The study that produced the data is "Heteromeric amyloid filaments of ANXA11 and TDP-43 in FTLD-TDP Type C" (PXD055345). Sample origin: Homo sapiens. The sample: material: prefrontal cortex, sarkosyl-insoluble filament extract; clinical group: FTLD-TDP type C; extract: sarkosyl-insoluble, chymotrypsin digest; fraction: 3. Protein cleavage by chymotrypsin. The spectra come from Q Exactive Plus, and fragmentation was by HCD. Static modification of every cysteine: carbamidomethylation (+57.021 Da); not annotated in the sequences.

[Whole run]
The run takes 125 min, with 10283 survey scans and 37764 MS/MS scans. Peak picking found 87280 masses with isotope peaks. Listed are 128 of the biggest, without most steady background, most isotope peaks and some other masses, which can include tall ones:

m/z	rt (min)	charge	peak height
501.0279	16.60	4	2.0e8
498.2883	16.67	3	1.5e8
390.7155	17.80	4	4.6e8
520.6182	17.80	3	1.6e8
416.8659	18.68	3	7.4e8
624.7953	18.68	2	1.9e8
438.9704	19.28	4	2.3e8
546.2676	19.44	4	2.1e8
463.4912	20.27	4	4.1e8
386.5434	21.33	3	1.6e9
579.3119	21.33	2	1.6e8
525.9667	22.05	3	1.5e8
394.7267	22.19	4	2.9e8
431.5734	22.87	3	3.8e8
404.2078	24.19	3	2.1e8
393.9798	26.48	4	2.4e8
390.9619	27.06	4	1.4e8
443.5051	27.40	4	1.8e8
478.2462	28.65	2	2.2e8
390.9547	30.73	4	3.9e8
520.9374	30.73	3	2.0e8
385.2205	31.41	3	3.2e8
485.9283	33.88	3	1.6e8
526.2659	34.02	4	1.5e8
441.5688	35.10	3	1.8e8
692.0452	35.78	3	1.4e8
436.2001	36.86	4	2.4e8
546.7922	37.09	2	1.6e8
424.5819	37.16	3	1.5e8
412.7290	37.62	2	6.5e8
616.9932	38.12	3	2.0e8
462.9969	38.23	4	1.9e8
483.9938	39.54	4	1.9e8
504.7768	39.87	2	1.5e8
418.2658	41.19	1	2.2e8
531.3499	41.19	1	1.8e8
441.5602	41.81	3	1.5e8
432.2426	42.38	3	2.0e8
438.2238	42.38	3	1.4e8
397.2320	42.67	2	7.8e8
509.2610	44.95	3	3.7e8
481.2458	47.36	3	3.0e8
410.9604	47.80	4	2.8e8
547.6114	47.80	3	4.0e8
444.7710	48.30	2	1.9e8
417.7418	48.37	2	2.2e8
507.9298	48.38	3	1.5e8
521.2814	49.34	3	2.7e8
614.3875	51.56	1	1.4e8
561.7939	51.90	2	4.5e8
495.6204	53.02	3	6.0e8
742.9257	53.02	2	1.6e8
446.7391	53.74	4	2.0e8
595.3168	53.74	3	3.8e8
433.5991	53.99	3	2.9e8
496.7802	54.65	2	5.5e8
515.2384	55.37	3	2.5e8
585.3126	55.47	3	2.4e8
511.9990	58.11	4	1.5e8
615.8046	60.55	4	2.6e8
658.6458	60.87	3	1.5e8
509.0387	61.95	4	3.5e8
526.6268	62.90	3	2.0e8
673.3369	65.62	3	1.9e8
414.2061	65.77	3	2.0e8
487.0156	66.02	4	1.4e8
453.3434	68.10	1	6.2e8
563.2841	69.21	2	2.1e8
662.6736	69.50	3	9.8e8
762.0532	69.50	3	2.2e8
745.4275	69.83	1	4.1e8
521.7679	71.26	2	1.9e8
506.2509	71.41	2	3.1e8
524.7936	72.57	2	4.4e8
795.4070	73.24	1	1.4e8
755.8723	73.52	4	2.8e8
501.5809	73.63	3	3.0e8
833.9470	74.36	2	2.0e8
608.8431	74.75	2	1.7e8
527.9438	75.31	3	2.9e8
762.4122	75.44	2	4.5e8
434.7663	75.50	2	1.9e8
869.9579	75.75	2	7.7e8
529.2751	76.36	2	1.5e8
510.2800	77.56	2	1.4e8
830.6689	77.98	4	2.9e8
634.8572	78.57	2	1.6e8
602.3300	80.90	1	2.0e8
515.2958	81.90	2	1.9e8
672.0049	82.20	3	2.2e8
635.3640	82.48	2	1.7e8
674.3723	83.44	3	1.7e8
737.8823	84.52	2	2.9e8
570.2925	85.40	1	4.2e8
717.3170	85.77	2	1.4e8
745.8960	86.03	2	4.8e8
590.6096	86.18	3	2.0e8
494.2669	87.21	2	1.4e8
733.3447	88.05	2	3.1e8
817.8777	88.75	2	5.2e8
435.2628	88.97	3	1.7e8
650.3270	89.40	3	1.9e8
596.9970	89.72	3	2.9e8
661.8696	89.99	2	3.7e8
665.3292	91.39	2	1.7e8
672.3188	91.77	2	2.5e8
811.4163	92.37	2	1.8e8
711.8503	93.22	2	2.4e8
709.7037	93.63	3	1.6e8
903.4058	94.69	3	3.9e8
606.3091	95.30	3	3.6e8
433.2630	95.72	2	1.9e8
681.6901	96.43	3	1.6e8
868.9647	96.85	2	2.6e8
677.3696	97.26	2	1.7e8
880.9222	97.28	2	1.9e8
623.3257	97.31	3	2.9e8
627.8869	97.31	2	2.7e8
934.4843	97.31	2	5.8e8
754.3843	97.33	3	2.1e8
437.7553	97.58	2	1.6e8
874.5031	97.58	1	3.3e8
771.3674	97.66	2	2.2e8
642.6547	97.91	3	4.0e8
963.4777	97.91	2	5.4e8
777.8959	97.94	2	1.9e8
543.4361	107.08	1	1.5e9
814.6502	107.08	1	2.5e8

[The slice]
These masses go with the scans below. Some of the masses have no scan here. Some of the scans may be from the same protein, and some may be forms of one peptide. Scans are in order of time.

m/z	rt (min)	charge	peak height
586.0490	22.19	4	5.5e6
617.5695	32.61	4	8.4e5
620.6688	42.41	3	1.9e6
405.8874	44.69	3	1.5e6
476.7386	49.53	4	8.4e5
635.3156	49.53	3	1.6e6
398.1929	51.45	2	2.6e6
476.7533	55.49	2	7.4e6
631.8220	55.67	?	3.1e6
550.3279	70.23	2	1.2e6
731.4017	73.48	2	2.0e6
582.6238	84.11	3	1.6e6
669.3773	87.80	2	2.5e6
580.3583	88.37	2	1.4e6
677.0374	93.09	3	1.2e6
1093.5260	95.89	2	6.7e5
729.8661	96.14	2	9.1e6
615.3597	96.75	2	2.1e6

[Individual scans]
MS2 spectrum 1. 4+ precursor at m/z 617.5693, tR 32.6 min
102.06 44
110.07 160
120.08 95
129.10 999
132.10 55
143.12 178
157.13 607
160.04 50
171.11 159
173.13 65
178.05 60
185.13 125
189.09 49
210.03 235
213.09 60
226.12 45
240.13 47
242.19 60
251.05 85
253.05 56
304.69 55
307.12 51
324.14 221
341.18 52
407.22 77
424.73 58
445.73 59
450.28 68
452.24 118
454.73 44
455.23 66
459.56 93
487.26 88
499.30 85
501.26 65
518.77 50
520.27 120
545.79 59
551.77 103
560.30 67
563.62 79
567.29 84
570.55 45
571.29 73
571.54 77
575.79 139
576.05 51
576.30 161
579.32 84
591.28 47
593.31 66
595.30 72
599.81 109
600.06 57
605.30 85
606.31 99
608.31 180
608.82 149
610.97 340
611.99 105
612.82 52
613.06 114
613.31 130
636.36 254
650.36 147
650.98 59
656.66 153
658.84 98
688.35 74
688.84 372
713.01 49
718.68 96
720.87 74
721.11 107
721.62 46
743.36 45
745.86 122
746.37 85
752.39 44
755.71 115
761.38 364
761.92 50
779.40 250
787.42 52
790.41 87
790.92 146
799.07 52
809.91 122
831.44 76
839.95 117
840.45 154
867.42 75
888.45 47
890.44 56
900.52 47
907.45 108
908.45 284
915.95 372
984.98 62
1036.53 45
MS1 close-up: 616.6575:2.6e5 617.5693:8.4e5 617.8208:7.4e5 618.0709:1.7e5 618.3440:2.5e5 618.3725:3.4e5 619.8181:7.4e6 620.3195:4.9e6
Best hit: ALKWHPDKNPENKEEAERKF at M+1 99%
From: DnaJ homolog subfamily B member 6 (DNAJB6, O75190) (or a close relative)
Peaks accounted for: 102.06 imm. E, 110.07 imm. H, 120.08 imm. F, 157.13 a2, 185.13 b2, 213.09 PD internal, 242.19 LK internal, 324.14 WH internal, 341.18 PDK internal, 424.73 b7²⁺, 445.73 y7-H2O²⁺, 450.28 y3, 452.24 KWH internal, 454.73 y7²⁺, 455.23 PDKN internal, 459.56 y11³⁺, 499.30 b4, 518.77 y8²⁺, 520.27 b13³⁺, 545.79 b9²⁺, 567.29 y9-NH3²⁺, 571.29 y18⁴⁺, 571.54 y18⁴⁺ isotope, 575.79 y9²⁺, 576.30 y9²⁺ isotope, 579.32 y4, 606.31 b15³⁺, 610.97 y15³⁺, 612.82 precursor-H2O⁴⁺, 613.06 precursor-NH3⁴⁺, 613.31 precursor-NH3⁴⁺ isotope, 636.36 b5, 650.36 y5, 656.66 y16³⁺, 658.84 b11²⁺, 688.84 y11²⁺, 718.68 y17³⁺, 745.86 y12²⁺, 761.38 y18³⁺, 779.40 y6, 799.07 y19³⁺, 809.91 y13²⁺, 867.42 y14²⁺, 890.44 y7-H2O, 907.45 y15-NH3²⁺, 908.45 y7, 915.95 y15²⁺, 1036.53 y8

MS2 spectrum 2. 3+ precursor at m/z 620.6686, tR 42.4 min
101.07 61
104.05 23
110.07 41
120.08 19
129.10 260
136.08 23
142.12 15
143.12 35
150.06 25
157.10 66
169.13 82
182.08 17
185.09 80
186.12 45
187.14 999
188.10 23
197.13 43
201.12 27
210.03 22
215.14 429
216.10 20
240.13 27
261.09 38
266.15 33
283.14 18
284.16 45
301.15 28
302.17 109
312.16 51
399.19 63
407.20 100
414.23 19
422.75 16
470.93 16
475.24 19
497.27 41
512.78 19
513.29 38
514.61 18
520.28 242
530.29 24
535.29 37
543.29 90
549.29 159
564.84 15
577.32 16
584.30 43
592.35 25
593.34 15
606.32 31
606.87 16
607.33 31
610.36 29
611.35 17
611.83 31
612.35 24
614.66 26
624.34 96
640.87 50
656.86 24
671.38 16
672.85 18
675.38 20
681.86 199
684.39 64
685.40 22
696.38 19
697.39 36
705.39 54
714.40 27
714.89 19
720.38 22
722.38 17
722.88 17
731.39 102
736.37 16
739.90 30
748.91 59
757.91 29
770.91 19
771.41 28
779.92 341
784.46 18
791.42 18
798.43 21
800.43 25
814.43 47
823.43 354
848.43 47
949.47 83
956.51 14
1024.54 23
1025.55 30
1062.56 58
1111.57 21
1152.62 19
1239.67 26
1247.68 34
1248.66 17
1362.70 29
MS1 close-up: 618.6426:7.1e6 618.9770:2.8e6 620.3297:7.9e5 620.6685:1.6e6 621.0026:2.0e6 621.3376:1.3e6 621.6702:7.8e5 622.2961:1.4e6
Best hit: TLSPVDGKITGANAKKEM 99%
From: EH domain-containing protein 3 (EHD3, Q9NZN3)
Peaks accounted for: 104.05 imm. M, 150.06 y1, 157.10 SP-CO internal, 185.09 SP internal, 186.12 GK internal, 187.14 a2, 197.13 b2-H2O, 201.12 LS internal, 215.14 b2, 261.09 y2-H2O, 284.16 b3-H2O, 301.15 DGK internal, 302.17 b3, 312.16 PVD internal, 399.19 SPVD internal, 407.20 y3, 414.23 DGKI internal, 475.24 y9²⁺, 497.27 PVDGK internal, 520.28 y15³⁺, 535.29 y4, 549.29 y16³⁺, 606.32 y5, 610.36 PVDGKI internal, 614.66 precursor-H2O³⁺, 624.34 y12²⁺, 672.85 y13-H2O²⁺, 681.86 y13²⁺, 720.38 y6, 722.38 y14-H2O²⁺, 722.88 y14-NH3²⁺, 731.39 y14²⁺, 770.91 y15-H2O²⁺, 771.41 y15-NH3²⁺, 779.92 y15²⁺, 798.43 b8, 814.43 y16-H2O²⁺, 823.43 y16²⁺, 848.43 y8, 949.47 y9, 1062.56 y10, 1247.68 y12, 1362.70 y13

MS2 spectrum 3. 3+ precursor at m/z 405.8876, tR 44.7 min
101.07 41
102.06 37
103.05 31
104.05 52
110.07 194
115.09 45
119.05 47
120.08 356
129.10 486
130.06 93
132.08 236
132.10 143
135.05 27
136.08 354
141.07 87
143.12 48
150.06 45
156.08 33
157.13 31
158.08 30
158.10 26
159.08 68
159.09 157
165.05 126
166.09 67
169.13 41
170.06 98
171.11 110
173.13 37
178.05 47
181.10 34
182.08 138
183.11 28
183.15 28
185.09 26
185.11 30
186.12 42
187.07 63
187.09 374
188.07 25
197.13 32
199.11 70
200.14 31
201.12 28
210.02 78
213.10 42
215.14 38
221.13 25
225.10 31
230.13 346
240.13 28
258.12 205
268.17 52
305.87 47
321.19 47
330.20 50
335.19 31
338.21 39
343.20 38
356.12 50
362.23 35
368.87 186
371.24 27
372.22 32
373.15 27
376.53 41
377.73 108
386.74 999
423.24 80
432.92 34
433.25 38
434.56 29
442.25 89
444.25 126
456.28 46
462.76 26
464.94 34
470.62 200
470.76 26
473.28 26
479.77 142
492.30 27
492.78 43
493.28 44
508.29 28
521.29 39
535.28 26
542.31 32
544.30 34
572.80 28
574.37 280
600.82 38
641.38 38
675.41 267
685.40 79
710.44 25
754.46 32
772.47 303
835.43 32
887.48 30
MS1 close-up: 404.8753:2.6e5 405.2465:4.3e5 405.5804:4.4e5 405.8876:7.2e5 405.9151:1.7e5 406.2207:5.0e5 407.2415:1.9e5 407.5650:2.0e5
Best hit: AWADPTGTRKL 99%
From: Intermembrane lipid transfer protein VPS13C (VPS13C, Q709C8)
Peaks accounted for: 132.10 y1, 159.09 imm. W, 200.14 y3-NH3²⁺, 230.13 a2, 258.12 b2, 338.21 y6²⁺, 373.15 WAD internal, 377.73 y7-H2O²⁺, 386.74 y7²⁺, 444.25 y8²⁺, 470.76 y9-H2O²⁺, 479.77 y9²⁺, 572.80 y10²⁺, 574.37 y5, 641.38 PTGTRK internal, 675.41 y6, 754.46 y7-H2O, 772.47 y7, 887.48 y8

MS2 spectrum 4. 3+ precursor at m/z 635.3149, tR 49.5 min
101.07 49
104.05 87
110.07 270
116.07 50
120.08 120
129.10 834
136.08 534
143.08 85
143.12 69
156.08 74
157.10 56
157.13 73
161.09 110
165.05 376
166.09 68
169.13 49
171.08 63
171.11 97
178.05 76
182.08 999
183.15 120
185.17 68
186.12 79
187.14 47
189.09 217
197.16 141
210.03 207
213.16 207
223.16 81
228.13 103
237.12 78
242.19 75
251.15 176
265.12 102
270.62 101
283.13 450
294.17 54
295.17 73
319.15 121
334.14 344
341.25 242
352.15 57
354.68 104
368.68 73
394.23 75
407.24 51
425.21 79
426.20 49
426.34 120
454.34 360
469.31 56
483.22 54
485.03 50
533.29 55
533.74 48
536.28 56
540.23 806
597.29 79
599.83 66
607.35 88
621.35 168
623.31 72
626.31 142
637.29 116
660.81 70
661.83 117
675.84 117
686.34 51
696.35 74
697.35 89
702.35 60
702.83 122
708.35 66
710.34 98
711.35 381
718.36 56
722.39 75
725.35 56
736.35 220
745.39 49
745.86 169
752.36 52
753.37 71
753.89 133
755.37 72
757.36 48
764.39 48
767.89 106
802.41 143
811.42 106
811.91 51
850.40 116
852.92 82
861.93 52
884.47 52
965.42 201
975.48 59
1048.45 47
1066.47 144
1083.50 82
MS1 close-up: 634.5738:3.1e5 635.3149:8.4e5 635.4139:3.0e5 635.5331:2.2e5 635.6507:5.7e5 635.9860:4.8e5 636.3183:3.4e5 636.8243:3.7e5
Best hit: RHMDPVNDTKGVAISTY 99%
From: Rho GTPase-activating protein 39 (ARHGAP39, Q9C0H5)
Peaks accounted for: 104.05 imm. M, 110.07 imm. H, 129.10 GV-CO internal, 136.08 imm. Y, 143.12 VA-CO internal, 157.10 GV internal, 161.09 ST-CO internal, 171.08 ST-H2O internal, 171.11 VA internal, 182.08 y1, 186.12 KG internal, 189.09 ST internal, 228.13 GVA internal, 265.12 y2-H2O, 270.62 b4²⁺, 283.13 y2, 294.17 b2, 319.15 b5²⁺, 352.15 y3-H2O, 368.68 b6²⁺, 425.21 b3, 483.22 b8²⁺, 533.74 b9²⁺, 536.28 y5-H2O, 540.23 b4, 626.31 b11²⁺, 637.29 b5, 675.84 b12²⁺, 702.35 b13-H2O²⁺, 711.35 b13²⁺, 736.35 b6, 767.89 b14²⁺, 802.41 b15-H2O²⁺, 811.42 b15²⁺, 850.40 b7, 852.92 b16-H2O²⁺, 861.93 b16²⁺, 965.42 b8, 1048.45 b9-H2O, 1066.47 b9

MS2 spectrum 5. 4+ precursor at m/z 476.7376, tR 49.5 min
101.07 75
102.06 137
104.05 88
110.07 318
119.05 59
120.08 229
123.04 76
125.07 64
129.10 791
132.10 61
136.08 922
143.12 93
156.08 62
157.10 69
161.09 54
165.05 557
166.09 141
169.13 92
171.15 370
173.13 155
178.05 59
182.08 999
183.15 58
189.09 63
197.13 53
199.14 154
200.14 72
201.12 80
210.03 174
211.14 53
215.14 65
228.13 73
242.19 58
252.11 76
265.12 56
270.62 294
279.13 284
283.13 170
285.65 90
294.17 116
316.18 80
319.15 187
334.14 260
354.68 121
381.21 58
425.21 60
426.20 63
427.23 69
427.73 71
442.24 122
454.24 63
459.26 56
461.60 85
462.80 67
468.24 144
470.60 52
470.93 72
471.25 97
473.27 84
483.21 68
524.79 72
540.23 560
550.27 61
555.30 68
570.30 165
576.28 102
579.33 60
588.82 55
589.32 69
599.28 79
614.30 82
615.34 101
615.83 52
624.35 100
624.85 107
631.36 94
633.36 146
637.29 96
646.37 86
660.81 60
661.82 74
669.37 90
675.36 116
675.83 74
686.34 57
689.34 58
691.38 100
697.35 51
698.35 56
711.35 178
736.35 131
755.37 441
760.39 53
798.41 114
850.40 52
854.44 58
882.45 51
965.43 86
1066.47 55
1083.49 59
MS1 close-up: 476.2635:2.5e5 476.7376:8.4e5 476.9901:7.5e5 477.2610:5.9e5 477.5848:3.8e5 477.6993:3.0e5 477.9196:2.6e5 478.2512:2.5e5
Same neutral mass as scan 4, in a different charge state and at about the same time. Shared peaks include scan 4's b7, b8, b8²⁺, b9, b12²⁺, b13²⁺, y1 and y2.
Best hit: RHMDPVNDTKGVAISTY 99%
From: Rho GTPase-activating protein 39 (ARHGAP39, Q9C0H5)
Peaks accounted for: 104.05 imm. M, 110.07 imm. H, 136.08 imm. Y, 182.08 y1, 228.13 GVA internal, 265.12 y2-H2O, 270.62 b4²⁺, 283.13 y2, 294.17 b2, 319.15 b5²⁺, 425.21 b3, 483.21 b8²⁺, 540.23 b4, 576.28 y11-NH3²⁺, 637.29 b5, 675.83 b12²⁺, 711.35 b13²⁺, 736.35 b6, 850.40 b7, 965.43 b8, 1066.47 b9
Apparently also in the isolation window: VVGVGM(ox)TKF [z=2] - 166.09 y1, 199.14 b2, 599.28 y5, 698.35 y6, 755.37 y7, 854.44 y8

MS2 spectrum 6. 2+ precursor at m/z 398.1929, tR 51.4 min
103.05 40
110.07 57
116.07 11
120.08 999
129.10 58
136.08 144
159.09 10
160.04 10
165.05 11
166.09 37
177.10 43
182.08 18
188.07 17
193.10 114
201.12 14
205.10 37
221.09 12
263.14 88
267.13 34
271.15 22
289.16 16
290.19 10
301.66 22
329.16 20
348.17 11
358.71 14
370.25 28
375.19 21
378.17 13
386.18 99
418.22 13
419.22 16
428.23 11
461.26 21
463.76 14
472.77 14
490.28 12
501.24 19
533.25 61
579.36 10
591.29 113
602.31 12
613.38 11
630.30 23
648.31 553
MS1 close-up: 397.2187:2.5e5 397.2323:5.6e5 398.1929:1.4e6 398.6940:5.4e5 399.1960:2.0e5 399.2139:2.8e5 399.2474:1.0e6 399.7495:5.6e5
Best hit: FGGRDPF 99%
From: DnaJ homolog subfamily B member 6 (DNAJB6, O75190)
Peaks accounted for: 120.08 imm. F, 166.09 y1, 177.10 a2, 205.10 b2, 263.14 y2, 267.13 b5²⁺, 271.15 GGR internal, 329.16 GRD internal, 378.17 y3, 386.18 GGRD internal, 418.22 b4, 533.25 b5, 591.29 y5, 602.31 a6, 630.30 b6, 648.31 y6

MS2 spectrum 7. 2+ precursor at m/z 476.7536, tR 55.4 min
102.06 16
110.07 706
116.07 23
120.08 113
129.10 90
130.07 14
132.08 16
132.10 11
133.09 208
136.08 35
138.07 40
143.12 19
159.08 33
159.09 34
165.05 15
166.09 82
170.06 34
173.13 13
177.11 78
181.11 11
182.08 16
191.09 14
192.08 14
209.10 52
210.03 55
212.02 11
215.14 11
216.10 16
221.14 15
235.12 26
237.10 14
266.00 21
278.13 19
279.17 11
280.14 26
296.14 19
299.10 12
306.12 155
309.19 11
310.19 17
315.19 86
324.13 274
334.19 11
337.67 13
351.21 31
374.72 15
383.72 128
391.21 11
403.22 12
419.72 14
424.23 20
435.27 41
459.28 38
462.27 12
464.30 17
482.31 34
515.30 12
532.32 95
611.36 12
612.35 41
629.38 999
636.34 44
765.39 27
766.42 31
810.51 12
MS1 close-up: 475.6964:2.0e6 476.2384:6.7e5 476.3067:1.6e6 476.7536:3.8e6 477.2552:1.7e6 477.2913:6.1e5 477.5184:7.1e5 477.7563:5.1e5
Best hit: DAHPPRLF 99%
From: Gelsolin (GSN, P06396)
Peaks accounted for: 110.07 imm. H, 120.08 imm. F, 159.08 a2, 166.09 y1, 181.11 AH-CO internal, 209.10 AH internal, 235.12 HP internal, 279.17 y2, 296.14 a3, 306.12 b3-H2O, 315.19 y5²⁺, 324.13 b3, 337.67 b6²⁺, 351.21 PPR internal, 383.72 y6²⁺, 435.27 y3, 464.30 PPRL internal, 515.30 y4-NH3, 532.32 y4, 612.35 y5-NH3, 629.38 y5

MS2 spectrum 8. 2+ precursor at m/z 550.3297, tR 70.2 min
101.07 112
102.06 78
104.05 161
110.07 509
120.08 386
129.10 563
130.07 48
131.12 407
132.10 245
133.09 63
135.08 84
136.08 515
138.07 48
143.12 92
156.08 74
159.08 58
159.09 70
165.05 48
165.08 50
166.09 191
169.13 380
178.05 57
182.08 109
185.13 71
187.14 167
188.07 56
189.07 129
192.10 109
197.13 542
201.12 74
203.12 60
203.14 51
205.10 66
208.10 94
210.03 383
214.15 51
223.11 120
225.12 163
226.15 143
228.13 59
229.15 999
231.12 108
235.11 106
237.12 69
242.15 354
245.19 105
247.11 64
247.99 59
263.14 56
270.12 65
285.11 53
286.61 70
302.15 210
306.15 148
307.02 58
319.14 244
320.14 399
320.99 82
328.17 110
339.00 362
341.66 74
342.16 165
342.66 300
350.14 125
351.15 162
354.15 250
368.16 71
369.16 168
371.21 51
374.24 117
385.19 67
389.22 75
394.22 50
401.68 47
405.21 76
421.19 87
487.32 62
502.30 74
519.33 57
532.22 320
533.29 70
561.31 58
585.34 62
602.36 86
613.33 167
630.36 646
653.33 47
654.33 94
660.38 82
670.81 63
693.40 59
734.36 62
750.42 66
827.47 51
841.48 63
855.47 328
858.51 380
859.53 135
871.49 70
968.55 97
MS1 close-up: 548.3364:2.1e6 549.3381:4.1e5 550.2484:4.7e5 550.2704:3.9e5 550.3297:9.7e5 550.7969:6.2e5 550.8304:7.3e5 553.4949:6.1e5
Best hit: QLFIQPAGIL 50%; else LQFIQPAGIL 40%
From: Intermembrane lipid transfer protein VPS13C (VPS13C, Q709C8), if the peptide is right
Fragments explained for the leading candidate: 101.07 a1, 120.08 imm. F, 132.10 y1, 214.15 a2, 225.12 b2-NH3, 242.15 b2, 245.19 y2, 371.21 b3-H2O, 374.24 LFI internal, 389.22 b3, 502.30 b4, 602.36 a5, 613.33 b5-NH3, 630.36 b5, 841.48 y8-NH3, 855.47 b8, 858.51 y8

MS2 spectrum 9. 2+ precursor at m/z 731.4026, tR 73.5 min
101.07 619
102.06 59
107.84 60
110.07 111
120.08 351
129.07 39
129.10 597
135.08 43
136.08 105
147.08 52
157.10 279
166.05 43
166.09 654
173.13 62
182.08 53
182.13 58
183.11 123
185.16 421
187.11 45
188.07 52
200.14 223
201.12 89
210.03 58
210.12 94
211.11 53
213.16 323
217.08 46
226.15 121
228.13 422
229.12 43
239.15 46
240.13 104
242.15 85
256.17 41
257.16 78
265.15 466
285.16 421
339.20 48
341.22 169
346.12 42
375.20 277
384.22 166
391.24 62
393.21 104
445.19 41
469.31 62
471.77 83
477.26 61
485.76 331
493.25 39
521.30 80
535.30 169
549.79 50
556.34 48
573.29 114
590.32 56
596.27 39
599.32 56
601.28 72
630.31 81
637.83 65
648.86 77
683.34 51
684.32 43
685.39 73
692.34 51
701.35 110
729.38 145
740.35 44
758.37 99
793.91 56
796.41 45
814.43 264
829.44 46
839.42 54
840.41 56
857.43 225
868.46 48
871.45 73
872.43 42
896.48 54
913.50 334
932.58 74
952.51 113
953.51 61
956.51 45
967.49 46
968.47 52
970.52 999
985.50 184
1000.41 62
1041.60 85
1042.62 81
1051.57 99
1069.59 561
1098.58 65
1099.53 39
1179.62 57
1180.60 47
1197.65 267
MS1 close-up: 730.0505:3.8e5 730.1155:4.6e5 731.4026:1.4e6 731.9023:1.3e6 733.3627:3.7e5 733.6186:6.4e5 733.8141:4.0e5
Best hit: VLQKSEEVGVQVF 99%
From: Transforming growth factor-beta receptor-associated protein 1 (TGFBRAP1, Q8WUH2)
Peaks accounted for: 101.07 imm. Q, 102.06 imm. E, 120.08 imm. F, 129.10 VG-CO internal, 157.10 VG internal, 166.09 y1, 185.16 a2, 200.14 VQ-CO internal, 201.12 EV-CO internal, 211.11 EV-H2O internal, 213.16 b2, 217.08 SE internal, 228.13 VQ internal, 229.12 EV internal, 242.15 LQ internal, 256.17 VGV internal, 257.16 QK internal, 265.15 y2, 285.16 GVQ internal, 341.22 b3, 346.12 SEE internal, 375.20 y3-H2O, 384.22 VGVQ internal, 393.21 y3, 445.19 SEEV internal, 469.31 b4, 485.76 b9²⁺, 535.30 b10²⁺, 556.34 b5, 590.32 b11-H2O²⁺, 599.32 b11²⁺, 648.86 b12²⁺, 685.39 b6, 796.41 b7-H2O, 814.43 b7, 896.48 b8-NH3, 913.50 b8, 952.51 b9-H2O, 970.52 b9, 1041.60 a10, 1051.57 b10-H2O, 1069.59 b10, 1197.65 b11

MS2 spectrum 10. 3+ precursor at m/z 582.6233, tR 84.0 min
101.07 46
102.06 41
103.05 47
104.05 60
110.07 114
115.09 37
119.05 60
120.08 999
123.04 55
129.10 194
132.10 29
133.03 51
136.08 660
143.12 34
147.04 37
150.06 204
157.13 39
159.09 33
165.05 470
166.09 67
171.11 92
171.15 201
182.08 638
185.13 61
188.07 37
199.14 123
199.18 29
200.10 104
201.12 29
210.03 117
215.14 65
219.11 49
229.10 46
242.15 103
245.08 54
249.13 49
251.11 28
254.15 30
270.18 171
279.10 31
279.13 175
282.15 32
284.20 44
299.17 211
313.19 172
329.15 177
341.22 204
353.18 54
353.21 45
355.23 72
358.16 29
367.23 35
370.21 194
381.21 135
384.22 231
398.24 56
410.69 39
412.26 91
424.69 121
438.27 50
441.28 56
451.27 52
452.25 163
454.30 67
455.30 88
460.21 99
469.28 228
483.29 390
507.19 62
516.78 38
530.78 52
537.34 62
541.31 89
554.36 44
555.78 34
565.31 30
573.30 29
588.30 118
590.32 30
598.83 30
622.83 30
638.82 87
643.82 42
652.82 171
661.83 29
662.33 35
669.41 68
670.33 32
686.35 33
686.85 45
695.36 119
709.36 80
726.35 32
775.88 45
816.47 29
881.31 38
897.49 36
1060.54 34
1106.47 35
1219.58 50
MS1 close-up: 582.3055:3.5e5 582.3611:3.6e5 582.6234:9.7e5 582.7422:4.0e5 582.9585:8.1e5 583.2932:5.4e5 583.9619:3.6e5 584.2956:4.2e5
Best hit: VVARDKPMYDEIFY 99%
From: EH domain-containing protein 3 (EHD3, Q9NZN3)
Peaks accounted for: 102.06 imm. E, 104.05 imm. M, 120.08 imm. F, 136.08 imm. Y, 171.15 a2, 182.08 y1, 199.14 b2, 270.18 b3, 329.15 y2, 358.16 DEI internal, 507.19 PMYD internal, 530.78 b9²⁺, 541.31 b5, 588.30 b10²⁺, 643.82 b11-H2O²⁺, 652.82 b11²⁺, 669.41 b6, 709.36 b12²⁺, 897.49 b8

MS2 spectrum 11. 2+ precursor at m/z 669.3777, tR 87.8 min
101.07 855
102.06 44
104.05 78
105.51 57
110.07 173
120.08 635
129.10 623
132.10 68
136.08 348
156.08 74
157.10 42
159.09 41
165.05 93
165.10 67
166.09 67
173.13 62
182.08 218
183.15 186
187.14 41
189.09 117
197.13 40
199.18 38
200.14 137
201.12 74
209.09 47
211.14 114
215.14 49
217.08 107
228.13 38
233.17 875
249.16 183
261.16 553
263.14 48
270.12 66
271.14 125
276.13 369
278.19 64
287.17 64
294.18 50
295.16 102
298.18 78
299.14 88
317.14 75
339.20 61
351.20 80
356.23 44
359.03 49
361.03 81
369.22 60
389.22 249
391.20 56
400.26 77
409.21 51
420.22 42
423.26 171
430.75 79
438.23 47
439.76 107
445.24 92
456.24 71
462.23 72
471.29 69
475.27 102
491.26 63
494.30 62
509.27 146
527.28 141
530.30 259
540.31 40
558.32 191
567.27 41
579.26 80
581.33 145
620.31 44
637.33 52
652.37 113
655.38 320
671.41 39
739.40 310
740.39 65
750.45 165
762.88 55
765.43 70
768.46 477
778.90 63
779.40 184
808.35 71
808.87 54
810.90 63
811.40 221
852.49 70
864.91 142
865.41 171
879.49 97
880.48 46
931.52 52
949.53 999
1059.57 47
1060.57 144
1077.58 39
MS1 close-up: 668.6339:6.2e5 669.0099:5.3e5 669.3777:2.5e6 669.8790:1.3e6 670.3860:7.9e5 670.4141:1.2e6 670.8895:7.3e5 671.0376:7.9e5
Best hit: IFQPISASAKLY 99%
From: Intermembrane lipid transfer protein VPS13C (VPS13C, Q709C8)
Peaks accounted for: 101.07 imm. Q, 120.08 imm. F, 136.08 imm. Y, 182.08 y1, 233.17 a2, 261.16 b2, 287.17 SAK internal, 295.16 y2, 298.18 PIS internal, 317.14 SASA internal, 339.20 QPI internal, 369.22 PISA internal, 389.22 b3, 400.26 SAKL internal, 423.26 y3, 456.24 PISAS internal, 475.27 y9²⁺, 494.30 y4, 527.28 PISASA internal, 530.30 y10-H2O²⁺, 581.33 y5, 652.37 y6, 739.40 y7, 852.49 y8, 931.52 y9-H2O, 949.53 y9, 1059.57 y10-H2O, 1060.57 y10-NH3, 1077.58 y10

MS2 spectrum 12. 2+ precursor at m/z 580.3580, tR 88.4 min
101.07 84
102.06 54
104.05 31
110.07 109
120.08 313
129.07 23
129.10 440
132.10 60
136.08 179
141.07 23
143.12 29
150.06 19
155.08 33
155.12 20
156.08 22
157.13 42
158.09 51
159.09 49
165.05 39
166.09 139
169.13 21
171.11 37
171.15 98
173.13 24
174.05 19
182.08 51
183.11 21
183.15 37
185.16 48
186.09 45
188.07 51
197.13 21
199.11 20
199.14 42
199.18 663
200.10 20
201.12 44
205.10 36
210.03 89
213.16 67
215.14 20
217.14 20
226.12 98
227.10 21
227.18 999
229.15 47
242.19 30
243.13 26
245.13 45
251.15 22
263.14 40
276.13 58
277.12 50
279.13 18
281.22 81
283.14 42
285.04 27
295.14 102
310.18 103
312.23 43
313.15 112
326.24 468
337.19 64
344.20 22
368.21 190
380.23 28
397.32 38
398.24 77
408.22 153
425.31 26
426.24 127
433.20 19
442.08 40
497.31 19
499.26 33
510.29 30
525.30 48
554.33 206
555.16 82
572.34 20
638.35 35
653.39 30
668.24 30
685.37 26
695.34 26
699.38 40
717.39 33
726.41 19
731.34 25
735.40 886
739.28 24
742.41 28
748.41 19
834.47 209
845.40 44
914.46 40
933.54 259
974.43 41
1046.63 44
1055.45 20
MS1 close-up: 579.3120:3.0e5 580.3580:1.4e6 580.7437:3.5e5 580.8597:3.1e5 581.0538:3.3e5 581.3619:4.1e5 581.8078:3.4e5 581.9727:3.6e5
Best hit: LLVVPGASIKY 99%
From: Intermembrane lipid transfer protein VPS13C (VPS13C, Q709C8)
Peaks accounted for: 101.07 GA-CO internal, 129.07 GA internal, 136.08 imm. Y, 155.08 PG internal, 169.13 VP-CO internal, 171.15 VV-CO internal, 173.13 SI-CO internal, 182.08 y1, 183.11 SI-H2O internal, 185.16 LV-CO internal, 197.13 VP internal, 199.14 VV internal, 199.18 a2, 201.12 SI internal, 213.16 LV internal, 226.12 PGA internal, 227.18 b2, 242.19 IK internal, 310.18 y2, 312.23 LVV internal, 313.15 PGAS internal, 326.24 b3, 368.21 y7²⁺, 397.32 a4, 425.31 b4, 426.24 PGASI internal, 510.29 y4, 554.33 PGASIK internal, 638.35 y6, 717.39 y7-H2O, 735.40 y7, 834.47 y8, 933.54 y9, 1046.63 y10

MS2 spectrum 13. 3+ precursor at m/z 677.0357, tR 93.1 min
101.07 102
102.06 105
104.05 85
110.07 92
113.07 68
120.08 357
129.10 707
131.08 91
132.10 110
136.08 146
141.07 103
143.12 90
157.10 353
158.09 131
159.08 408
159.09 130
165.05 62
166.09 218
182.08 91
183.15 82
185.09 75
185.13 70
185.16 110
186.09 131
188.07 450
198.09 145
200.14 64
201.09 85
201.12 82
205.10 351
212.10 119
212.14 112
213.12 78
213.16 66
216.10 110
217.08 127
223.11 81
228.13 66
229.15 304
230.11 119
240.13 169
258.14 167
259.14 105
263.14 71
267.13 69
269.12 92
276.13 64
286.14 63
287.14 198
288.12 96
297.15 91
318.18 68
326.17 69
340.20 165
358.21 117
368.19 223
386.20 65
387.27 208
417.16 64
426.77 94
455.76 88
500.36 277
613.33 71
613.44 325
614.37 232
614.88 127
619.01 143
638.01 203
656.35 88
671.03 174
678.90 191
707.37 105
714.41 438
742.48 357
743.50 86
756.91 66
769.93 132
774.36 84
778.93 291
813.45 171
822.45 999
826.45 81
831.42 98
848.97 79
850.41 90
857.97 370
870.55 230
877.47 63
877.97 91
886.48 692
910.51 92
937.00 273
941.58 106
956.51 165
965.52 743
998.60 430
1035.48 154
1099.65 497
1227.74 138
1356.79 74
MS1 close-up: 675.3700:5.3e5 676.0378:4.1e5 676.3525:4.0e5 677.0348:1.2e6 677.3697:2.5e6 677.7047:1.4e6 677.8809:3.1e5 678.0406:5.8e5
Best hit: VGTGASEAEKTGAQELLRVL 99%
From: Gelsolin (GSN, P06396)
Peaks accounted for: 101.07 imm. Q, 102.06 imm. E, 129.10 a2, 131.08 GT-CO internal, 132.10 y1, 141.07 GT-H2O internal, 157.10 b2, 159.08 GT internal, 198.09 GTG-H2O internal, 201.09 EA internal, 212.10 TGA-H2O internal, 213.16 y2-H2O, 216.10 GTG internal, 217.08 SE internal, 230.11 TGA internal, 240.13 b3-H2O, 258.14 b3, 287.14 GTGA internal, 297.15 b4-H2O, 358.21 a5, 368.19 b5-H2O, 386.20 b5, 387.27 y3, 417.16 SEAE internal, 426.77 y7-H2O²⁺, 500.36 y4, 613.44 y5, 671.03 precursor-H2O³⁺, 678.90 y12²⁺, 714.41 y13²⁺, 742.48 y6, 769.93 y14-H2O²⁺, 778.93 y14²⁺, 813.45 y15-H2O²⁺, 822.45 y15²⁺, 848.97 y16-H2O²⁺, 857.97 y16²⁺, 870.55 y7, 877.47 y17-H2O²⁺, 877.97 y17-NH3²⁺, 886.48 y17²⁺, 937.00 y18²⁺, 941.58 y8, 956.51 y19-H2O²⁺, 965.52 y19²⁺, 998.60 y9, 1099.65 y10, 1227.74 y11, 1356.79 y12

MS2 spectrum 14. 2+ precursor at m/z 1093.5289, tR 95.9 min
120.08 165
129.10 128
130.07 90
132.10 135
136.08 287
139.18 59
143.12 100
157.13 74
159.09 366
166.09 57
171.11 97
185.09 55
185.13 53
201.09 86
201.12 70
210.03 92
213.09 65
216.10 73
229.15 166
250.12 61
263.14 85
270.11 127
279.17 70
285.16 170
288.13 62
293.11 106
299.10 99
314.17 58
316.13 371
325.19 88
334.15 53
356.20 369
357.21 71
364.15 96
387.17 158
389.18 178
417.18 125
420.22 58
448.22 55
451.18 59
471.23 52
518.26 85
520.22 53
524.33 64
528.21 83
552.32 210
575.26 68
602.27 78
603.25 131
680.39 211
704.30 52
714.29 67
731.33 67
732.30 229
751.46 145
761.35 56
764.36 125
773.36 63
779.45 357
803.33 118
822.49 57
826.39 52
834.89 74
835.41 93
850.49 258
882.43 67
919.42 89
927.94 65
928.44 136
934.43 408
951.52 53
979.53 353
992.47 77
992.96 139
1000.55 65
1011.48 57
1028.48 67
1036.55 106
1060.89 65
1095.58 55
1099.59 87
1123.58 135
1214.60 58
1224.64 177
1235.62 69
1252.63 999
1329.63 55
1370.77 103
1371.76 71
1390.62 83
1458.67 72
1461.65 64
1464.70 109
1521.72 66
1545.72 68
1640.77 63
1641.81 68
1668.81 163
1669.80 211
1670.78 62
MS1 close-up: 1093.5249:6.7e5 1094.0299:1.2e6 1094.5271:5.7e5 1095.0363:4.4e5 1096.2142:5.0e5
Best hit: RAQPVQVAEGSEPDGFWEAL 99%
From: Gelsolin (GSN, P06396)
Peaks accounted for: 120.08 imm. F, 132.10 y1, 143.12 VA-CO internal, 159.09 imm. W, 171.11 VA internal, 185.09 PD-CO internal, 185.13 y2-H2O, 201.09 AE internal, 213.09 PD internal, 270.11 PDG internal, 288.13 WE-CO internal, 314.17 y3-H2O, 316.13 WE internal, 325.19 QPV internal, 334.15 FW internal, 356.20 b3, 387.17 WEA internal, 417.18 PDGF internal, 518.26 y4, 520.22 GFWE internal, 524.33 a5, 552.32 b5, 603.25 PDGFW internal, 680.39 b6, 732.30 PDGFWE internal, 751.46 a7, 779.45 b7, 822.49 a8, 826.39 b16-NH3²⁺, 834.89 b16²⁺, 850.49 b8, 919.42 b17-NH3²⁺, 927.94 b17²⁺, 928.44 b17²⁺ isotope, 934.43 y8, 979.53 b9, 992.47 b18²⁺, 1036.55 b10, 1123.58 b11, 1252.63 b12, 1464.70 b14, 1521.72 b15, 1668.81 b16, 1669.80 b16 isotope

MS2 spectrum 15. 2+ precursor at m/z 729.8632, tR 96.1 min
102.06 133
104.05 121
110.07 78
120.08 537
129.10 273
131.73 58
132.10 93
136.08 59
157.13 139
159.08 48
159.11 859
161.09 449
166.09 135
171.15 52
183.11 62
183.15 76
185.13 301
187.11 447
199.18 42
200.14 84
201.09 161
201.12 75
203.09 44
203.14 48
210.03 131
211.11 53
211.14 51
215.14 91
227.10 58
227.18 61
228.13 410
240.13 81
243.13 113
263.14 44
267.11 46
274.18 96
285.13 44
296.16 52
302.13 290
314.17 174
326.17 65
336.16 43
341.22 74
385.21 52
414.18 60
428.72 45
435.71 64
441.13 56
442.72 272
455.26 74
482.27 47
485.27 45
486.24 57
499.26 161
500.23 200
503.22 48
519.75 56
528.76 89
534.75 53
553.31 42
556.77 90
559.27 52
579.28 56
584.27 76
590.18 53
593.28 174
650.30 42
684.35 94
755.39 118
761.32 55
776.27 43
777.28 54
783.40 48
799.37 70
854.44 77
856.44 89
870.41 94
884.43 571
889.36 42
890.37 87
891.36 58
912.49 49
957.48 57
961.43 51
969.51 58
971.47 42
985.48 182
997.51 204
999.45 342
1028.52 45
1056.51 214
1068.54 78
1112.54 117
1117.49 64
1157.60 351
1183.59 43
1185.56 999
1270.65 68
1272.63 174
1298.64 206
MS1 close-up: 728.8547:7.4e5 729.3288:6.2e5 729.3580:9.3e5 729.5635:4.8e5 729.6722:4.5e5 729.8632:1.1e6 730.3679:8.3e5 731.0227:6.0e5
Best hit: SVDPLDRAMAELAA 99%
From: Gelsolin (GSN, P06396)
Peaks accounted for: 102.06 imm. E, 104.05 imm. M, 159.11 a2, 161.09 y2, 187.11 b2, 274.18 y3, 296.16 AEL-H2O internal, 302.13 b3, 314.17 AEL internal, 326.17 DPL internal, 385.21 y4-H2O, 482.27 PLDR internal, 519.75 b10-H2O²⁺, 528.76 b10²⁺, 553.31 PLDRA internal, 584.27 b11-H2O²⁺, 593.28 b11²⁺, 684.35 PLDRAM internal, 783.40 b7, 854.44 b8, 957.48 a9, 985.48 b9, 1028.52 a10, 1056.51 b10, 1157.60 y11, 1185.56 b11, 1270.65 a12, 1272.63 y12, 1298.64 b12

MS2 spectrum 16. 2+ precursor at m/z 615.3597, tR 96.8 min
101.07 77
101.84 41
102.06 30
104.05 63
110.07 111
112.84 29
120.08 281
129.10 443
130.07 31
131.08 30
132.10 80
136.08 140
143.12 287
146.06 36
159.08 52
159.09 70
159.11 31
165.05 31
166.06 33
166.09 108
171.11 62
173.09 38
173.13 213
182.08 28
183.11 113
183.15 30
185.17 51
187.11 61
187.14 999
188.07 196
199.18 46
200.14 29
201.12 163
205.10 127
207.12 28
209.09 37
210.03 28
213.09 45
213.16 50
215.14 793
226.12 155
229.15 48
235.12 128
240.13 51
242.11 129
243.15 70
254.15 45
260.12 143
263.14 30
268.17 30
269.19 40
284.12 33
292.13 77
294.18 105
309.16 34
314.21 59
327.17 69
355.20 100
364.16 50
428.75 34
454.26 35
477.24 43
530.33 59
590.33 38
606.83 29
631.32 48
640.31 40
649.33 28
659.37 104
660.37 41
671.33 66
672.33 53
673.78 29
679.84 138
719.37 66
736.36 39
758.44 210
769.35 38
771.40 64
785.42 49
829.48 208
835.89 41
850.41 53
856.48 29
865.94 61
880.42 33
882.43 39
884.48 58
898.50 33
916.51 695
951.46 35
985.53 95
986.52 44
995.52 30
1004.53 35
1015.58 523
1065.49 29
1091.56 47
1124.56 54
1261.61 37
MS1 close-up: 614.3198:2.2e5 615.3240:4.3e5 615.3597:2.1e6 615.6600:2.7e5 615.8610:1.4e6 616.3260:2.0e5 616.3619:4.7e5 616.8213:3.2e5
Best hit: TLVSAVERELL 99%
From: Transforming growth factor-beta receptor-associated protein 1 (TGFBRAP1, Q8WUH2)
Peaks accounted for: 102.06 imm. E, 132.10 y1, 187.14 a2, 215.14 b2, 314.21 b3, 428.75 b8²⁺, 454.26 b5-H2O, 530.33 y4, 659.37 y5, 758.44 y6, 829.48 y7, 856.48 b8, 898.50 y8-H2O, 916.51 y8, 985.53 b9, 1015.58 y9

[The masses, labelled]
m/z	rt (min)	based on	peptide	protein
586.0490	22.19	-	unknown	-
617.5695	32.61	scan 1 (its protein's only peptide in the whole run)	ALKWHPDKNPENKEEAERKF at M+1	DNAJB6 (or a close relative) (rests on one peptide)
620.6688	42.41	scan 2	TLSPVDGKITGANAKKEM	EHD3
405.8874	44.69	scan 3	AWADPTGTRKL	VPS13C
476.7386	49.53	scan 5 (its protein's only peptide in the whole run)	RHMDPVNDTKGVAISTY	ARHGAP39 (rests on one peptide)
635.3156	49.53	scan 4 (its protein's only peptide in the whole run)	RHMDPVNDTKGVAISTY	ARHGAP39 (rests on one peptide)
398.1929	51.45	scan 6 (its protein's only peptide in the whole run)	FGGRDPF	DNAJB6 (rests on one peptide)
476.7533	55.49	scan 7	DAHPPRLF	GSN
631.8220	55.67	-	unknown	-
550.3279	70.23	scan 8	QLFIQPAGIL (only a guess)	VPS13C, if the peptide is right
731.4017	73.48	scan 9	VLQKSEEVGVQVF	TGFBRAP1
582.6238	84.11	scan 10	VVARDKPMYDEIFY	EHD3
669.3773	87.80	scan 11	IFQPISASAKLY	VPS13C
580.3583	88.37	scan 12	LLVVPGASIKY	VPS13C
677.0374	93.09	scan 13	VGTGASEAEKTGAQELLRVL	GSN
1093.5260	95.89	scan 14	RAQPVQVAEGSEPDGFWEAL	GSN
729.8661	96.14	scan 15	SVDPLDRAMAELAA	GSN
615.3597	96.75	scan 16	TLVSAVERELL	TGFBRAP1

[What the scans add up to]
- Scans 1 and 6: 2 peptides of DnaJ homolog subfamily B member 6 (DNAJB6, O75190). These scans cover residues 27-46 and 104-110 of its 326 residues. 1 of the peptides could also come from a close relative.
- Scans 2 and 10: 2 peptides of EH domain-containing protein 3 (EHD3, Q9NZN3). These scans cover residues 440-471 of its 535 residues.
- Scans 3, 11 and 12: 3 peptides of Intermembrane lipid transfer protein VPS13C (VPS13C, Q709C8). These scans cover residues 88-98, 295-306 and 3010-3020 of its 3753 residues. Scan 8 may belong here too.
- Scans 7, 13, 14 and 15: 4 peptides of Gelsolin (GSN, P06396). These scans cover residues 606-645, 663-670 and 769-782 of its 782 residues.
- Scans 9 and 16: 2 peptides of Transforming growth factor-beta receptor-associated protein 1 (TGFBRAP1, Q8WUH2). These scans cover residues 8-18 and 549-561 of its 860 residues.